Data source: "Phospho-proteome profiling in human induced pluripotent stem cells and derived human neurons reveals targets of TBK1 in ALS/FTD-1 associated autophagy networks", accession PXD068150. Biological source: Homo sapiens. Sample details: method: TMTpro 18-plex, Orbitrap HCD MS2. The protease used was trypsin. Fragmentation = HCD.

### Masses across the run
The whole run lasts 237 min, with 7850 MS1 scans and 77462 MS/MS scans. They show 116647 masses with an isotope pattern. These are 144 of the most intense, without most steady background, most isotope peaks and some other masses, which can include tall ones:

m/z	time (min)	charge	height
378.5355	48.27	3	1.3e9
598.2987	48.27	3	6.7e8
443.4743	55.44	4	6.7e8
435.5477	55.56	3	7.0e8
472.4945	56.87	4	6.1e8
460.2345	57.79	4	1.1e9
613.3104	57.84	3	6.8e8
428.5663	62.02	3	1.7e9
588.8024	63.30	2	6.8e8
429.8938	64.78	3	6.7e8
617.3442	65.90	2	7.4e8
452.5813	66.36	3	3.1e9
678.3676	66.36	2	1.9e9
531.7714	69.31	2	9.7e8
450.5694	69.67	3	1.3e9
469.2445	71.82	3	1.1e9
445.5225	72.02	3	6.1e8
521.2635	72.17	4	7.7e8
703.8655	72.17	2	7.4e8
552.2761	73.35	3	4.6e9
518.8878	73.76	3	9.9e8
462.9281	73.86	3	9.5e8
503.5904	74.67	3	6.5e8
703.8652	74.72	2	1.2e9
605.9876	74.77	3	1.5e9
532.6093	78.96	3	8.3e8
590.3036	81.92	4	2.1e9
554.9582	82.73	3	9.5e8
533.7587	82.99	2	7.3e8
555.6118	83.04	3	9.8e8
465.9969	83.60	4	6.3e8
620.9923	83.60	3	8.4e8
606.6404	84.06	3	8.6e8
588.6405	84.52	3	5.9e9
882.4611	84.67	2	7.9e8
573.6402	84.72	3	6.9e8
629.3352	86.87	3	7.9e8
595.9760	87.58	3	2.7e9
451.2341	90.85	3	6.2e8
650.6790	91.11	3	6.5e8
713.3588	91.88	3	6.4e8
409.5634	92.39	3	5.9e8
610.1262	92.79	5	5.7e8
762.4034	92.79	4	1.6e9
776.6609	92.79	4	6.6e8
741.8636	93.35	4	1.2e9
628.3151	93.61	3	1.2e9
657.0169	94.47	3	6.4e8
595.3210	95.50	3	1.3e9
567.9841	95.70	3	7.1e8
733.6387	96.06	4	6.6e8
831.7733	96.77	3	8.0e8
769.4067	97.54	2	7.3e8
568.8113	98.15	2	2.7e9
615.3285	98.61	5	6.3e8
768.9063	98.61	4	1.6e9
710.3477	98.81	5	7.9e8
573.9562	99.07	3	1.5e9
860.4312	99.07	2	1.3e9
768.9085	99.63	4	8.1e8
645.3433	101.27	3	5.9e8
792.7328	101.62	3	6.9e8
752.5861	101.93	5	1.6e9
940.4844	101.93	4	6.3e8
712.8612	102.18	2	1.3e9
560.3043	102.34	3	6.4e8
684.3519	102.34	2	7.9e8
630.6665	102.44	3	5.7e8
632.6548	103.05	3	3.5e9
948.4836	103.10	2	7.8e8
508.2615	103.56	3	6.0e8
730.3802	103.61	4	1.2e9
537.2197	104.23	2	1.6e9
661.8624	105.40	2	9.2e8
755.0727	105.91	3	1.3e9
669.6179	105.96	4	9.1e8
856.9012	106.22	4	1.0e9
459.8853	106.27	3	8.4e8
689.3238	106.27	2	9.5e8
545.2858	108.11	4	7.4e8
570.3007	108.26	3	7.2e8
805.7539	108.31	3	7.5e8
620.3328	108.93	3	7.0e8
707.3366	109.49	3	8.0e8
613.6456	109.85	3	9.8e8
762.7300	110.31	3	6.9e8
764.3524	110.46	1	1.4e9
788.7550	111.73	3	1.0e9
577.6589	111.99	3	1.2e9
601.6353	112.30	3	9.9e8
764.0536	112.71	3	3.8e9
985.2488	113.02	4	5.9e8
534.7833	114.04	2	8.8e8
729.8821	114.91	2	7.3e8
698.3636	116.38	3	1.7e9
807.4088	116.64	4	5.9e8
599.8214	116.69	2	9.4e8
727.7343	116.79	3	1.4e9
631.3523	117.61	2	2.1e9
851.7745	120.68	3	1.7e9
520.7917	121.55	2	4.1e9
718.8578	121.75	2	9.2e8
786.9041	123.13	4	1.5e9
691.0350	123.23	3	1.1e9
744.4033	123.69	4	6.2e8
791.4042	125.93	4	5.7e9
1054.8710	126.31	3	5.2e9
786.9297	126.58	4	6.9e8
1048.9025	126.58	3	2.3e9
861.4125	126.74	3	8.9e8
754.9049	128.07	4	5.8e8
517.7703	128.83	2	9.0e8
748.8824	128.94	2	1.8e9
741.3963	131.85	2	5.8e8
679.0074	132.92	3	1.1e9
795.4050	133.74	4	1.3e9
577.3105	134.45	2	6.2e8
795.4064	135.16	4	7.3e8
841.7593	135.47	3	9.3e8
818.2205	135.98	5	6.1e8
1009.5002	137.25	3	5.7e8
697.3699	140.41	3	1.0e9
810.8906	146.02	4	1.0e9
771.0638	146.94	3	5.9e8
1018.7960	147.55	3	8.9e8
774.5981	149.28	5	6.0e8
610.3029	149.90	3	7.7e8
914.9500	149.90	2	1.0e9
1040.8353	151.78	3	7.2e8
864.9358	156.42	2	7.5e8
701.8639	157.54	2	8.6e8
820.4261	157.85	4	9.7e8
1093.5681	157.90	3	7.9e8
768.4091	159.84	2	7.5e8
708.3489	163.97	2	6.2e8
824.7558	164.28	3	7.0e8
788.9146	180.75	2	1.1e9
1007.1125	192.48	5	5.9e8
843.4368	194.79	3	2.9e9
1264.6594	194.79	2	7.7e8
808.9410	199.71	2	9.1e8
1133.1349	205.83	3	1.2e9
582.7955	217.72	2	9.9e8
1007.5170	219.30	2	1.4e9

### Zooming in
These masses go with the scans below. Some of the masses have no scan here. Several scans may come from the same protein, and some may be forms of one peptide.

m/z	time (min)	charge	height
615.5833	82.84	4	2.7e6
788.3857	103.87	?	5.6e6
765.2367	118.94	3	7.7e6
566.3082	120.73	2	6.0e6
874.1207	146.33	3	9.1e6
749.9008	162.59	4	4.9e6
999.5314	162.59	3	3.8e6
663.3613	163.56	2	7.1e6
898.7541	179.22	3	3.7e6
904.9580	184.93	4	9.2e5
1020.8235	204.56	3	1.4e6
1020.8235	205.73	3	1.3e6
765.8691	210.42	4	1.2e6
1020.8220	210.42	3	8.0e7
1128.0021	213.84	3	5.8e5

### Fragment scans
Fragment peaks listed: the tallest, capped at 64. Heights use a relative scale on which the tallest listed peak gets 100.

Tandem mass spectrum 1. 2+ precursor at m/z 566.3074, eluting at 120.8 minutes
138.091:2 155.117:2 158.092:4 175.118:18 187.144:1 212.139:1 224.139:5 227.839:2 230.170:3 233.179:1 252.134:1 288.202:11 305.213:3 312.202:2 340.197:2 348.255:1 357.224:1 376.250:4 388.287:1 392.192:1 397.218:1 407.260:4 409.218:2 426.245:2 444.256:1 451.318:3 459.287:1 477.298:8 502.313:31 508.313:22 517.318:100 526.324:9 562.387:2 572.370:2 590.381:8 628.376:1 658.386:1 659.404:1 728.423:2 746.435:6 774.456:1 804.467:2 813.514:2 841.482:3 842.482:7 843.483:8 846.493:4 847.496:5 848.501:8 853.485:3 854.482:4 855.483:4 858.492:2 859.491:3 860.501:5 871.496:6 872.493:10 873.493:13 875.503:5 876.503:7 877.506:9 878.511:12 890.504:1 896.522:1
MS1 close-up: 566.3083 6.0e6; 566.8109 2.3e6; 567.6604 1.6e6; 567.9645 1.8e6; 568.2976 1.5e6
Call: [+304.2071]-ATLSS[+79.9663]IR
Assignment confidence: 0.70
Other candidates: [+304.2071]-ATLS[+79.9663]SIR (0.20)
Source protein: Large ribosomal subunit protein eL28 (RPL28, P46779)
Fragment annotation (first sequence): 175.118 -> y1; 288.202 -> y2; 376.250 -> b1; 477.298 -> b2; 590.381 -> b3; 158.092 -> y1-17; 357.224 -> y3-98; 444.256 -> y4-98; 658.386 -> y6-98; 459.287 -> b2-18; 572.370 -> b3-18; 659.404 -> b4-18; 746.435 -> b5-98; 348.255 -> a1; 562.387 -> a3; 517.318 -> precursor-98^2; 305.213 -> cleaved tag

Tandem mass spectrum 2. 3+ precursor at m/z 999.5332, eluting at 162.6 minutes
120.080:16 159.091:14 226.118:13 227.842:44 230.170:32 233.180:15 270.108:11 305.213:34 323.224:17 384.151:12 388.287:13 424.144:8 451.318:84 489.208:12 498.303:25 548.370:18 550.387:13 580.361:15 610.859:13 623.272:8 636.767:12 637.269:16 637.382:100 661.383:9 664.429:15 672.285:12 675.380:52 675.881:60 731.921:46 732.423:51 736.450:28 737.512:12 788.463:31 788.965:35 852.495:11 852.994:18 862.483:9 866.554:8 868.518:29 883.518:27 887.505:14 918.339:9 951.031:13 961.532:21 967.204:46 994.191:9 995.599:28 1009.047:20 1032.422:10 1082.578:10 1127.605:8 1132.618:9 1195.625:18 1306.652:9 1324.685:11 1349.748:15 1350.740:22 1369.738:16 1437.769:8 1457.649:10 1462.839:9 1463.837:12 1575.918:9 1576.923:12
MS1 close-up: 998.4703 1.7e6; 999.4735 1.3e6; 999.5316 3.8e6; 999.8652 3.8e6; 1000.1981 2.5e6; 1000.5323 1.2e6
Call: [+304.2071]-K[+304.2071]EEPQELLQS[+79.9663]QDFVGEK[+304.2071]
Assignment confidence: 0.99
Source protein: Arginyl-tRNA--protein transferase 1 (ATE1, O95260)
Fragment annotation: 451.318 -> y1; 580.361 -> y2; 637.382 -> y3; 736.450 -> y4; 883.518 -> y5; 737.512 -> b1; 866.554 -> b2; 995.599 -> b3; 498.303 -> b3^2; 610.859 -> b5^2; 1349.748 -> b6; 675.380 -> b6^2; 1462.839 -> b7; 731.921 -> b7^2; 1575.918 -> b8; 788.463 -> b8^2; 852.495 -> b9^2; 1195.625 -> y8-98; 951.031 -> b11-98^2; 226.118 -> internal PQ; 120.080 -> Imm-F; 305.213 -> cleaved tag; 675.881 -> b6^2 13C; 732.423 -> b7^2 13C; 788.965 -> b8^2 13C; 852.994 -> b9^2 13C; 1350.740 -> b6 13C; 1463.837 -> b7 13C; 1576.923 -> b8 13C

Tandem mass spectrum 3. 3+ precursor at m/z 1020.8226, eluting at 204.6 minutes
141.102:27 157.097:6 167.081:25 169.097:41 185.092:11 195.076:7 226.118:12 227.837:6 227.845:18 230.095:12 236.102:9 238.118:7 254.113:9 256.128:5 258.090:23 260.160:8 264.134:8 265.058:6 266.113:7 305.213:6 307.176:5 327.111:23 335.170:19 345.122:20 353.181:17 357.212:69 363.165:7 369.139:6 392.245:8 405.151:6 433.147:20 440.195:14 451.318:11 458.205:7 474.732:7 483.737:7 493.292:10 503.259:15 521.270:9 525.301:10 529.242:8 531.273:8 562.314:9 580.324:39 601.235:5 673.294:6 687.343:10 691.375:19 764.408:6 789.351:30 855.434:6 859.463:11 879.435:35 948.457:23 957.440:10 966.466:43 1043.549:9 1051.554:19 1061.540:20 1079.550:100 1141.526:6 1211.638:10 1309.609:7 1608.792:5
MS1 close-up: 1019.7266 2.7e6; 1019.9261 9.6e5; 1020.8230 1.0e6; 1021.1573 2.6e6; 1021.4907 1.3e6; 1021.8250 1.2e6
Call: [+304.2071]-STSPSDSLPC[+57.0215]SLAGSPAPSPAPS[+79.9663]PAPAGL
Assignment confidence: 0.99
Source protein: Krueppel-like factor 16 (KLF16, Q9BXK1)
Fragment annotation: 260.160 -> y3; 357.212 -> y4; 525.301 -> y6; 789.351 -> y8; 957.440 -> y10; 1141.526 -> y12; 1309.609 -> y14; 392.245 -> b1; 493.292 -> b2; 580.324 -> b3; 764.408 -> b5; 879.435 -> b6; 966.466 -> b7; 1079.550 -> b8; 691.375 -> y8-98; 859.463 -> y10-98; 1043.549 -> y12-98; 1211.638 -> y14-98; 562.314 -> b3-18; 948.457 -> b7-18; 1061.540 -> b8-18; 1051.554 -> a8; 141.102 -> internal PA-28; 157.097 -> internal SP-28; 167.081 -> internal SP-18; 169.097 -> internal PA; 185.092 -> internal SP; 226.118 -> internal PAG; 230.095 -> internal PC[+57.0215]-28; 238.118 -> internal SPA-18; 256.128 -> internal SPA; 258.090 -> internal PC[+57.0215]; 265.058 -> internal PS[+79.9663]; 327.111 -> internal PC[+57.0215]S-18; 345.122 -> internal PC[+57.0215]S; 353.181 -> internal SPAP; 433.147 -> internal PAPS[+79.9663]; 458.205 -> internal SLPC[+57.0215]; 521.270 -> internal PAPSPA; 529.242 -> internal PC[+57.0215]SLA; 601.235 -> internal PAPS[+79.9663]PA; 305.213 -> cleaved tag

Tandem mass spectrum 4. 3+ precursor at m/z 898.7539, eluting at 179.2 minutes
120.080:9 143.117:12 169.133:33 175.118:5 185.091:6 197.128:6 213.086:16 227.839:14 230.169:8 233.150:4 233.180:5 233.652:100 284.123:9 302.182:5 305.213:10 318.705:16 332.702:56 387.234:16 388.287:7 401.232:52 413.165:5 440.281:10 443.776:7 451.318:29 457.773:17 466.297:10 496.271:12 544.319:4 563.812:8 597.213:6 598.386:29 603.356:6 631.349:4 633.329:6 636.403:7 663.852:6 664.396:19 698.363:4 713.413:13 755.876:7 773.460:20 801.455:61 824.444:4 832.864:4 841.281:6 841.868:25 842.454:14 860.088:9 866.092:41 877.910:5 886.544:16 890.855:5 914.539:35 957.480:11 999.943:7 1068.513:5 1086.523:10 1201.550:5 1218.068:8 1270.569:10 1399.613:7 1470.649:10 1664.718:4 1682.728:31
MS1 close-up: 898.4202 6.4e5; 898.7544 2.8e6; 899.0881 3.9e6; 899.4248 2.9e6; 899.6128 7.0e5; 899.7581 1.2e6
Call: unassigned

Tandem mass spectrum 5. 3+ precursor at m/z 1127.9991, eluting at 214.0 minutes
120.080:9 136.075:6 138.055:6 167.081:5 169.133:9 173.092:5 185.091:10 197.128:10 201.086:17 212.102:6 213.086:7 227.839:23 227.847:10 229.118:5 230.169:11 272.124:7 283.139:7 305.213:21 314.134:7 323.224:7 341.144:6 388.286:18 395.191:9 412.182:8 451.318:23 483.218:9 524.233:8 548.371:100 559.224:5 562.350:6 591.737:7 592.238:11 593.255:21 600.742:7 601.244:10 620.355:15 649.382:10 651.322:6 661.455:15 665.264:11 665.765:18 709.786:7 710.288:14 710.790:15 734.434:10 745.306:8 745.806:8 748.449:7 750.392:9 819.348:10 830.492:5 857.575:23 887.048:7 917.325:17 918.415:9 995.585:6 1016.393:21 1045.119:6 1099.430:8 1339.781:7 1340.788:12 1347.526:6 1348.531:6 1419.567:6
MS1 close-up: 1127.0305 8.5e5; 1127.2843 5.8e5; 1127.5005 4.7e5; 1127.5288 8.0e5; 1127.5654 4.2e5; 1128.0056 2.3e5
Call: none found

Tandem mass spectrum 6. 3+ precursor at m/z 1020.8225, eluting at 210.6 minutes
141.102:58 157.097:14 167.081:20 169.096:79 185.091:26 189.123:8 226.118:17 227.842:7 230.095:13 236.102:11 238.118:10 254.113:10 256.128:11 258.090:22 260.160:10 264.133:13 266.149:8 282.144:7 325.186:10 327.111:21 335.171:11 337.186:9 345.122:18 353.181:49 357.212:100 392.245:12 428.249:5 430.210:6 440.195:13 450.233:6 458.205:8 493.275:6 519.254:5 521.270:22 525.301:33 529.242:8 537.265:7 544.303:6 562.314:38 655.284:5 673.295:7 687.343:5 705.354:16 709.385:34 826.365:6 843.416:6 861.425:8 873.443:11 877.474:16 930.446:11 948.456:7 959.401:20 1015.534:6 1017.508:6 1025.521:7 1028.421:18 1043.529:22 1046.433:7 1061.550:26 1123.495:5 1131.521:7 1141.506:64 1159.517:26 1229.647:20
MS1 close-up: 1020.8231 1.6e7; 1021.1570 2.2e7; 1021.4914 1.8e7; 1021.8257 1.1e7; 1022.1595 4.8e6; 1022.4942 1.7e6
The same precursor as scan 3, but 6 min later. A modification may sit on another residue here, which would move the fragments between the two sites. Recurring here: scan 3's b1, y3, y4 and y6.
Call: [+304.2071]-STS[+79.9663]PSDSLPC[+57.0215]SLAGSPAPSPAPSPAPAGL
Assignment confidence: 0.85
Other candidates: [+304.2071]-ST[+79.9663]SPSDSLPC[+57.0215]SLAGSPAPSPAPSPAPAGL (0.10)
Source protein: Krueppel-like factor 16 (KLF16, Q9BXK1)
Fragment annotation (first sequence): 189.123 -> y2; 260.160 -> y3; 357.212 -> y4; 428.249 -> y5; 525.301 -> y6; 709.385 -> y8; 877.474 -> y10; 1061.550 -> y12; 1229.647 -> y14; 392.245 -> b1; 959.401 -> b6; 1046.433 -> b7; 1159.517 -> b8; 562.314 -> b3-98; 826.365 -> b5-18; 861.425 -> b6-98; 948.456 -> b7-98; 1028.421 -> b7-18; 1141.506 -> b8-18; 1131.521 -> a8; 141.102 -> internal PA-28; 157.097 -> internal PS-28; 167.081 -> internal PS-18; 169.096 -> internal PA; 185.091 -> internal PS; 226.118 -> internal PAG; 230.095 -> internal PC[+57.0215]-28; 238.118 -> internal SPA-18; 256.128 -> internal SPA; 258.090 -> internal PC[+57.0215]; 264.133 -> internal PSP-18; 266.149 -> internal PAP; 282.144 -> internal PSP; 327.111 -> internal PC[+57.0215]S-18; 337.186 -> internal PAPA; 345.122 -> internal PC[+57.0215]S; 353.181 -> internal SPAP; 450.233 -> internal PAPSP; 458.205 -> internal SLPC[+57.0215]; 521.270 -> internal PAPSPA; 529.242 -> internal PC[+57.0215]SLA; 537.265 -> internal PSPAPS

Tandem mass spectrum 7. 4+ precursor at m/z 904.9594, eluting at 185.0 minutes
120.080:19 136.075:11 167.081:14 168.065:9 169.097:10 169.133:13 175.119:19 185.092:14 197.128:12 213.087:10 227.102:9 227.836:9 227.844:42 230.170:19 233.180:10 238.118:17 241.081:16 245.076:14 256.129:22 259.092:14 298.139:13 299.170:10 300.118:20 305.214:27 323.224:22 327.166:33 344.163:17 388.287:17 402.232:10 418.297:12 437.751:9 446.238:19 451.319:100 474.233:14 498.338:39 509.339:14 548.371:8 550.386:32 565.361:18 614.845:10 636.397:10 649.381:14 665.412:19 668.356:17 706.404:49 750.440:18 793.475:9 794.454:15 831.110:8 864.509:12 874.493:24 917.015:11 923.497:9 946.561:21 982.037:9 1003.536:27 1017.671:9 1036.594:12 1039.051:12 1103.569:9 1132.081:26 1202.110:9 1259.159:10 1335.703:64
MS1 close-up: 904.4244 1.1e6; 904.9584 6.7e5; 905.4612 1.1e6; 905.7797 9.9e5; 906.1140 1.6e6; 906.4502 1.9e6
Call: [+304.2071]-LSGSGPAELS[+79.9663]AGEDEEEESELVSK[+304.2071]PLLR
Assignment confidence: 0.90
Source protein: Rho GTPase-activating protein 9 (ARHGAP9, Q9BRR9)
Fragment annotation: 175.119 -> y1; 498.338 -> y4; 1017.671 -> y6; 509.339 -> y6^2; 917.015 -> y13^2; 1039.051 -> y15^2; 1103.569 -> y16^2; 1132.081 -> y17^2; 418.297 -> b1; 649.381 -> b4; 706.404 -> b5; 874.493 -> b7; 1003.536 -> b8; 1202.110 -> y19-98^2; 298.139 -> internal PAE; 305.214 -> cleaved tag

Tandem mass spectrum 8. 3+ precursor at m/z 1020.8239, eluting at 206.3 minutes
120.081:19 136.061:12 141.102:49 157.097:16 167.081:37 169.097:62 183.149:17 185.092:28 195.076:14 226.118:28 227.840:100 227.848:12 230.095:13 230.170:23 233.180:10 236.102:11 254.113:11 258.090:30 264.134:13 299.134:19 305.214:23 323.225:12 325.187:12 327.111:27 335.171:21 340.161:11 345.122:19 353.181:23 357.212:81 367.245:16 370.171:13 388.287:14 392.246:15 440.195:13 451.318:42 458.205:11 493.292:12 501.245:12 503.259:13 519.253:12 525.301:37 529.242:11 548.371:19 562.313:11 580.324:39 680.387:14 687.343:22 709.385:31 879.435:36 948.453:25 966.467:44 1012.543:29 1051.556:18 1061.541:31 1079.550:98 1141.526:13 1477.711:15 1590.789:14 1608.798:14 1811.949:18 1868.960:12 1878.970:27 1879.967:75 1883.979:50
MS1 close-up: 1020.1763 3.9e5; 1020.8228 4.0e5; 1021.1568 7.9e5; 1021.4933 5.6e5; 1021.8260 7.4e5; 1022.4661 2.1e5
Same precursor as scan 3, but 2 min later. A modification may sit on another residue here, which would move the fragments between the two sites. Recurring here: scan 3's b2, b3, b6, b7, b8, y4, y6 and y12.
Call: [+304.2071]-STSPSDSLPC[+57.0215]SLAGSPAPS[+79.9663]PAPSPAPAGL
Assignment confidence: 0.80
Other candidates: [+304.2071]-STSPSDSLPC[+57.0215]SLAGSPAPSPAPS[+79.9663]PAPAGL (0.10)
Source protein: Krueppel-like factor 16 (KLF16, Q9BXK1)
Fragment annotation (first sequence): 357.212 -> y4; 525.301 -> y6; 709.385 -> y8; 1141.526 -> y12; 392.246 -> b1; 493.292 -> b2; 580.324 -> b3; 879.435 -> b6; 966.467 -> b7; 1079.550 -> b8; 562.313 -> b3-18; 948.453 -> b7-18; 1061.541 -> b8-18; 1051.556 -> a8; 226.118 -> internal PAG; 327.111 -> internal PC[+57.0215]S-18; 345.122 -> internal PC[+57.0215]S; 353.181 -> internal SPAP; 458.205 -> internal SLPC[+57.0215]; 529.242 -> internal PC[+57.0215]SLA; 305.214 -> cleaved tag

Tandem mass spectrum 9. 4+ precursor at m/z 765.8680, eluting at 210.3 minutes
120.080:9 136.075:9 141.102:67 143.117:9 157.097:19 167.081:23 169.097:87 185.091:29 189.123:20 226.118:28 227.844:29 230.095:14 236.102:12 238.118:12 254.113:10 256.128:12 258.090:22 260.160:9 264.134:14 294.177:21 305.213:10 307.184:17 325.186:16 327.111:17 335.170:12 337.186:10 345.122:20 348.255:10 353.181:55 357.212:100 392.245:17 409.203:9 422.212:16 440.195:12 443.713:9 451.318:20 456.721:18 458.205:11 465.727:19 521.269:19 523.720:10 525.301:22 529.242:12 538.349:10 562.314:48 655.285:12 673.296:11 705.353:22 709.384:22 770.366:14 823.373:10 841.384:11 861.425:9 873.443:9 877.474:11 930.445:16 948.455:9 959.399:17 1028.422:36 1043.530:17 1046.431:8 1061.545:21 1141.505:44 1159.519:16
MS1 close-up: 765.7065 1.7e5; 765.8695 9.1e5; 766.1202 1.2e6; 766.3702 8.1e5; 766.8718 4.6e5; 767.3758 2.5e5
Same neutral mass as scan 6, at another charge and at about the same time. Shared peaks include that scan's b7, b8, y2, y3, y4, y6, y8 and y10.
Call: [+304.2071]-STS[+79.9663]PSDSLPC[+57.0215]SLAGSPAPSPAPSPAPAGL
Assignment confidence: 0.75
Other candidates: [+304.2071]-ST[+79.9663]SPSDSLPC[+57.0215]SLAGSPAPSPAPSPAPAGL (0.10)
Source protein: Krueppel-like factor 16 (KLF16, Q9BXK1)
Fragment annotation (first sequence): 189.123 -> y2; 260.160 -> y3; 357.212 -> y4; 525.301 -> y6; 709.384 -> y8; 877.474 -> y10; 392.245 -> b1; 959.399 -> b6; 1046.431 -> b7; 1159.519 -> b8; 562.314 -> b3-98; 861.425 -> b6-98; 948.455 -> b7-98; 1028.422 -> b7-18; 1141.505 -> b8-18; 226.118 -> internal PAG; 238.118 -> internal SPA-18; 256.128 -> internal SPA; 327.111 -> internal PC[+57.0215]S-18; 337.186 -> internal PAPA; 345.122 -> internal PC[+57.0215]S; 353.181 -> internal SPAP; 458.205 -> internal SLPC[+57.0215]; 521.269 -> internal PAPSPA; 529.242 -> internal PC[+57.0215]SLA; 305.213 -> cleaved tag

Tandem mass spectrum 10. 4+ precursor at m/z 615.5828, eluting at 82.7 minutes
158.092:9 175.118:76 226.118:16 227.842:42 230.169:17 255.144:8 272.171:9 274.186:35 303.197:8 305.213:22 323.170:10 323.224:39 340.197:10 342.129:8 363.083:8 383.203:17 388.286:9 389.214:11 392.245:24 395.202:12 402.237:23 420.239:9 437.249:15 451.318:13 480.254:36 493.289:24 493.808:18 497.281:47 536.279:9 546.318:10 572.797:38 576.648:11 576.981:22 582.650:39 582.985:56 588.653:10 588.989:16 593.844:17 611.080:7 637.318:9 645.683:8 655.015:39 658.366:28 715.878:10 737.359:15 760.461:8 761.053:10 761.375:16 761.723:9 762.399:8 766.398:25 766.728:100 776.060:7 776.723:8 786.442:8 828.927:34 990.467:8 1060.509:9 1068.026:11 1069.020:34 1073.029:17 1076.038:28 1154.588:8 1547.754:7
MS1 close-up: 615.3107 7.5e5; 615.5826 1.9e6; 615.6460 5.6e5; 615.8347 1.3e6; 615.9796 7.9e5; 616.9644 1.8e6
Call: [+304.2071]-SPGTRPEDEAEGK[+304.2071]PPQR
Assignment confidence: 0.98
Source protein: Sodium- and chloride-dependent taurine transporter (SLC6A6, P31641)
Fragment annotation: 175.118 -> y1; 497.281 -> y4; 493.808 -> y6^2; 593.844 -> y8^2; 658.366 -> y9^2; 715.878 -> y10^2; 828.927 -> y12^2; 392.245 -> b1; 546.318 -> b3; 402.237 -> b5^2; 572.797 -> b8^2; 637.318 -> b9^2; 737.359 -> b11^2; 655.015 -> b13^3; 762.399 -> b16^3; 158.092 -> y1-17; 383.203 -> y3-17; 480.254 -> y4-17; 786.442 -> b5-17; 611.080 -> precursor-18^4; 323.170 -> internal PPQ; 342.129 -> internal PED; 305.213 -> cleaved tag

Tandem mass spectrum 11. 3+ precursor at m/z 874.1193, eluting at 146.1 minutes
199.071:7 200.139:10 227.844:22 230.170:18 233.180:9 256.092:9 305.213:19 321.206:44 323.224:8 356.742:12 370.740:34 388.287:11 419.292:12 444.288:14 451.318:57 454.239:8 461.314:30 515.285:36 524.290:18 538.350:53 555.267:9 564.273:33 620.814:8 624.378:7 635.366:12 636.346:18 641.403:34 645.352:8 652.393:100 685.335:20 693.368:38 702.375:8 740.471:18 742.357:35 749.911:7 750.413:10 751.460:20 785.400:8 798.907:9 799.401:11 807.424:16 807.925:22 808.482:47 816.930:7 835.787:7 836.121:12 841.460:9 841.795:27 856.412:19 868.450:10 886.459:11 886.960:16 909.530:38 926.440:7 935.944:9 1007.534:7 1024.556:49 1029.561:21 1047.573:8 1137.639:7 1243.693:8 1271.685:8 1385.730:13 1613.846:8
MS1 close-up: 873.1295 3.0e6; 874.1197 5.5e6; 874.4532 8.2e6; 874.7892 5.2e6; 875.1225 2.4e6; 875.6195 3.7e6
Call: [+304.2071]-RPT[+79.9663]VSSDLENIDTGVNSK[+304.2071]
Assignment confidence: 0.99
Source protein: G2/mitotic-specific cyclin-B2 (CCNB2, O95067)
Fragment annotation: 451.318 -> y1; 538.350 -> y2; 652.393 -> y3; 751.460 -> y4; 808.482 -> y5; 909.530 -> y6; 1024.556 -> y7; 1137.639 -> y8; 461.314 -> b1; 564.273 -> b7^2; 620.814 -> b8^2; 685.335 -> b9^2; 742.357 -> b10^2; 856.412 -> b12^2; 635.366 -> y3-17; 1007.534 -> y7-17; 641.403 -> b3-98; 321.206 -> b3-98^2; 740.471 -> b4-98; 370.740 -> b4-98^2; 454.239 -> b5-18^2; 1029.561 -> b7-98; 515.285 -> b7-98^2; 555.267 -> b7-18^2; 1271.685 -> b9-98; 636.346 -> b9-98^2; 1385.730 -> b10-98; 693.368 -> b10-98^2; 749.911 -> b11-98^2; 1613.846 -> b12-98; 807.424 -> b12-98^2; 886.459 -> b14-98^2; 926.440 -> b14-18^2; 841.460 -> precursor-98^3; 868.450 -> precursor-17^3; 305.213 -> cleaved tag; 750.413 -> b11-98^2 13C; 807.925 -> b12-98^2 13C; 886.960 -> b14-98^2 13C

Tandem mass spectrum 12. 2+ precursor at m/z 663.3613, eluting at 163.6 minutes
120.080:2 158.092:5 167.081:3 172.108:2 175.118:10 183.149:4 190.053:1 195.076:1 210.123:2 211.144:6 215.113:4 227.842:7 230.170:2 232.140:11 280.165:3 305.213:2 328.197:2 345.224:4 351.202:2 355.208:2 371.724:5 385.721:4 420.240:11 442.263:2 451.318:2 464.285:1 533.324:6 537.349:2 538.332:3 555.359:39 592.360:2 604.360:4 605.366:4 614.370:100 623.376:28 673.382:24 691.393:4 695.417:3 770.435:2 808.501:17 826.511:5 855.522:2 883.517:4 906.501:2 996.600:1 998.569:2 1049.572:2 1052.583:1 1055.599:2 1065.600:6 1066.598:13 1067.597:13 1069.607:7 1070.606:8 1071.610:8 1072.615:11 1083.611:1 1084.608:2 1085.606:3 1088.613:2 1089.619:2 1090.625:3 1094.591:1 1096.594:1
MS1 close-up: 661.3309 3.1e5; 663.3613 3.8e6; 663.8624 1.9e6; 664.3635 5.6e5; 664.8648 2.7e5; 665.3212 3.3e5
Call: [+304.2071]-DLAS[+79.9663]PLIGR
Assignment confidence: 0.99
Source protein: G2/mitotic-specific cyclin-B2 (CCNB2, O95067)
Fragment annotation: 175.118 -> y1; 232.140 -> y2; 345.224 -> y3; 555.359 -> y5; 420.240 -> b1; 533.324 -> b2; 604.360 -> b3; 158.092 -> y1-17; 215.113 -> y2-17; 328.197 -> y3-17; 538.332 -> y5-17; 695.417 -> y7-98; 808.501 -> y8-98; 673.382 -> b4-98; 770.435 -> b5-98; 883.517 -> b6-98; 996.600 -> b7-98; 614.370 -> precursor-98^2; 183.149 -> internal PL-28; 211.144 -> internal PL; 305.213 -> cleaved tag

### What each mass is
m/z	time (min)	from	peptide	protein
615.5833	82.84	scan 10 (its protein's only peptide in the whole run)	[+304.2071]-SPGTRPEDEAEGK[+304.2071]PPQR	SLC6A6 (rests on one peptide)
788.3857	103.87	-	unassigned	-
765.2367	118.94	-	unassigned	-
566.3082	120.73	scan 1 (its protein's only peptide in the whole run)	[+304.2071]-ATLSS[+79.9663]IR (site uncertain)	RPL28 (rests on one peptide)
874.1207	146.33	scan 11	[+304.2071]-RPT[+79.9663]VSSDLENIDTGVNSK[+304.2071]	CCNB2
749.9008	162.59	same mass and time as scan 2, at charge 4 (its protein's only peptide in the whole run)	[+304.2071]-K[+304.2071]EEPQELLQS[+79.9663]QDFVGEK[+304.2071]	ATE1 (rests on one peptide)
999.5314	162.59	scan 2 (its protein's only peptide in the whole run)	[+304.2071]-K[+304.2071]EEPQELLQS[+79.9663]QDFVGEK[+304.2071]	ATE1 (rests on one peptide)
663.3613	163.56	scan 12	[+304.2071]-DLAS[+79.9663]PLIGR	CCNB2
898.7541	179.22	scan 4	unassigned	-
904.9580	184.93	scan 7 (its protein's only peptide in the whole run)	[+304.2071]-LSGSGPAELS[+79.9663]AGEDEEEESELVSK[+304.2071]PLLR	ARHGAP9 (rests on one peptide)
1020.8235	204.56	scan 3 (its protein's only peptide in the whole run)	[+304.2071]-STSPSDSLPC[+57.0215]SLAGSPAPSPAPS[+79.9663]PAPAGL	KLF16 (rests on one peptide)
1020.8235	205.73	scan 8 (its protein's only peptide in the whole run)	[+304.2071]-STSPSDSLPC[+57.0215]SLAGSPAPS[+79.9663]PAPSPAPAGL (site uncertain)	KLF16 (rests on one peptide)
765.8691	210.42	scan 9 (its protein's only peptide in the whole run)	[+304.2071]-STS[+79.9663]PSDSLPC[+57.0215]SLAGSPAPSPAPSPAPAGL (site uncertain)	KLF16 (rests on one peptide)
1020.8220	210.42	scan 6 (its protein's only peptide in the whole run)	[+304.2071]-STS[+79.9663]PSDSLPC[+57.0215]SLAGSPAPSPAPSPAPAGL (site uncertain)	KLF16 (rests on one peptide)
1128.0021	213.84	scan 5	unassigned	-

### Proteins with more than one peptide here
- Scans 11 and 12: 2 peptides of G2/mitotic-specific cyclin-B2 (CCNB2, O95067). These scans cover residues 6-23 and 389-397 of its 398 residues.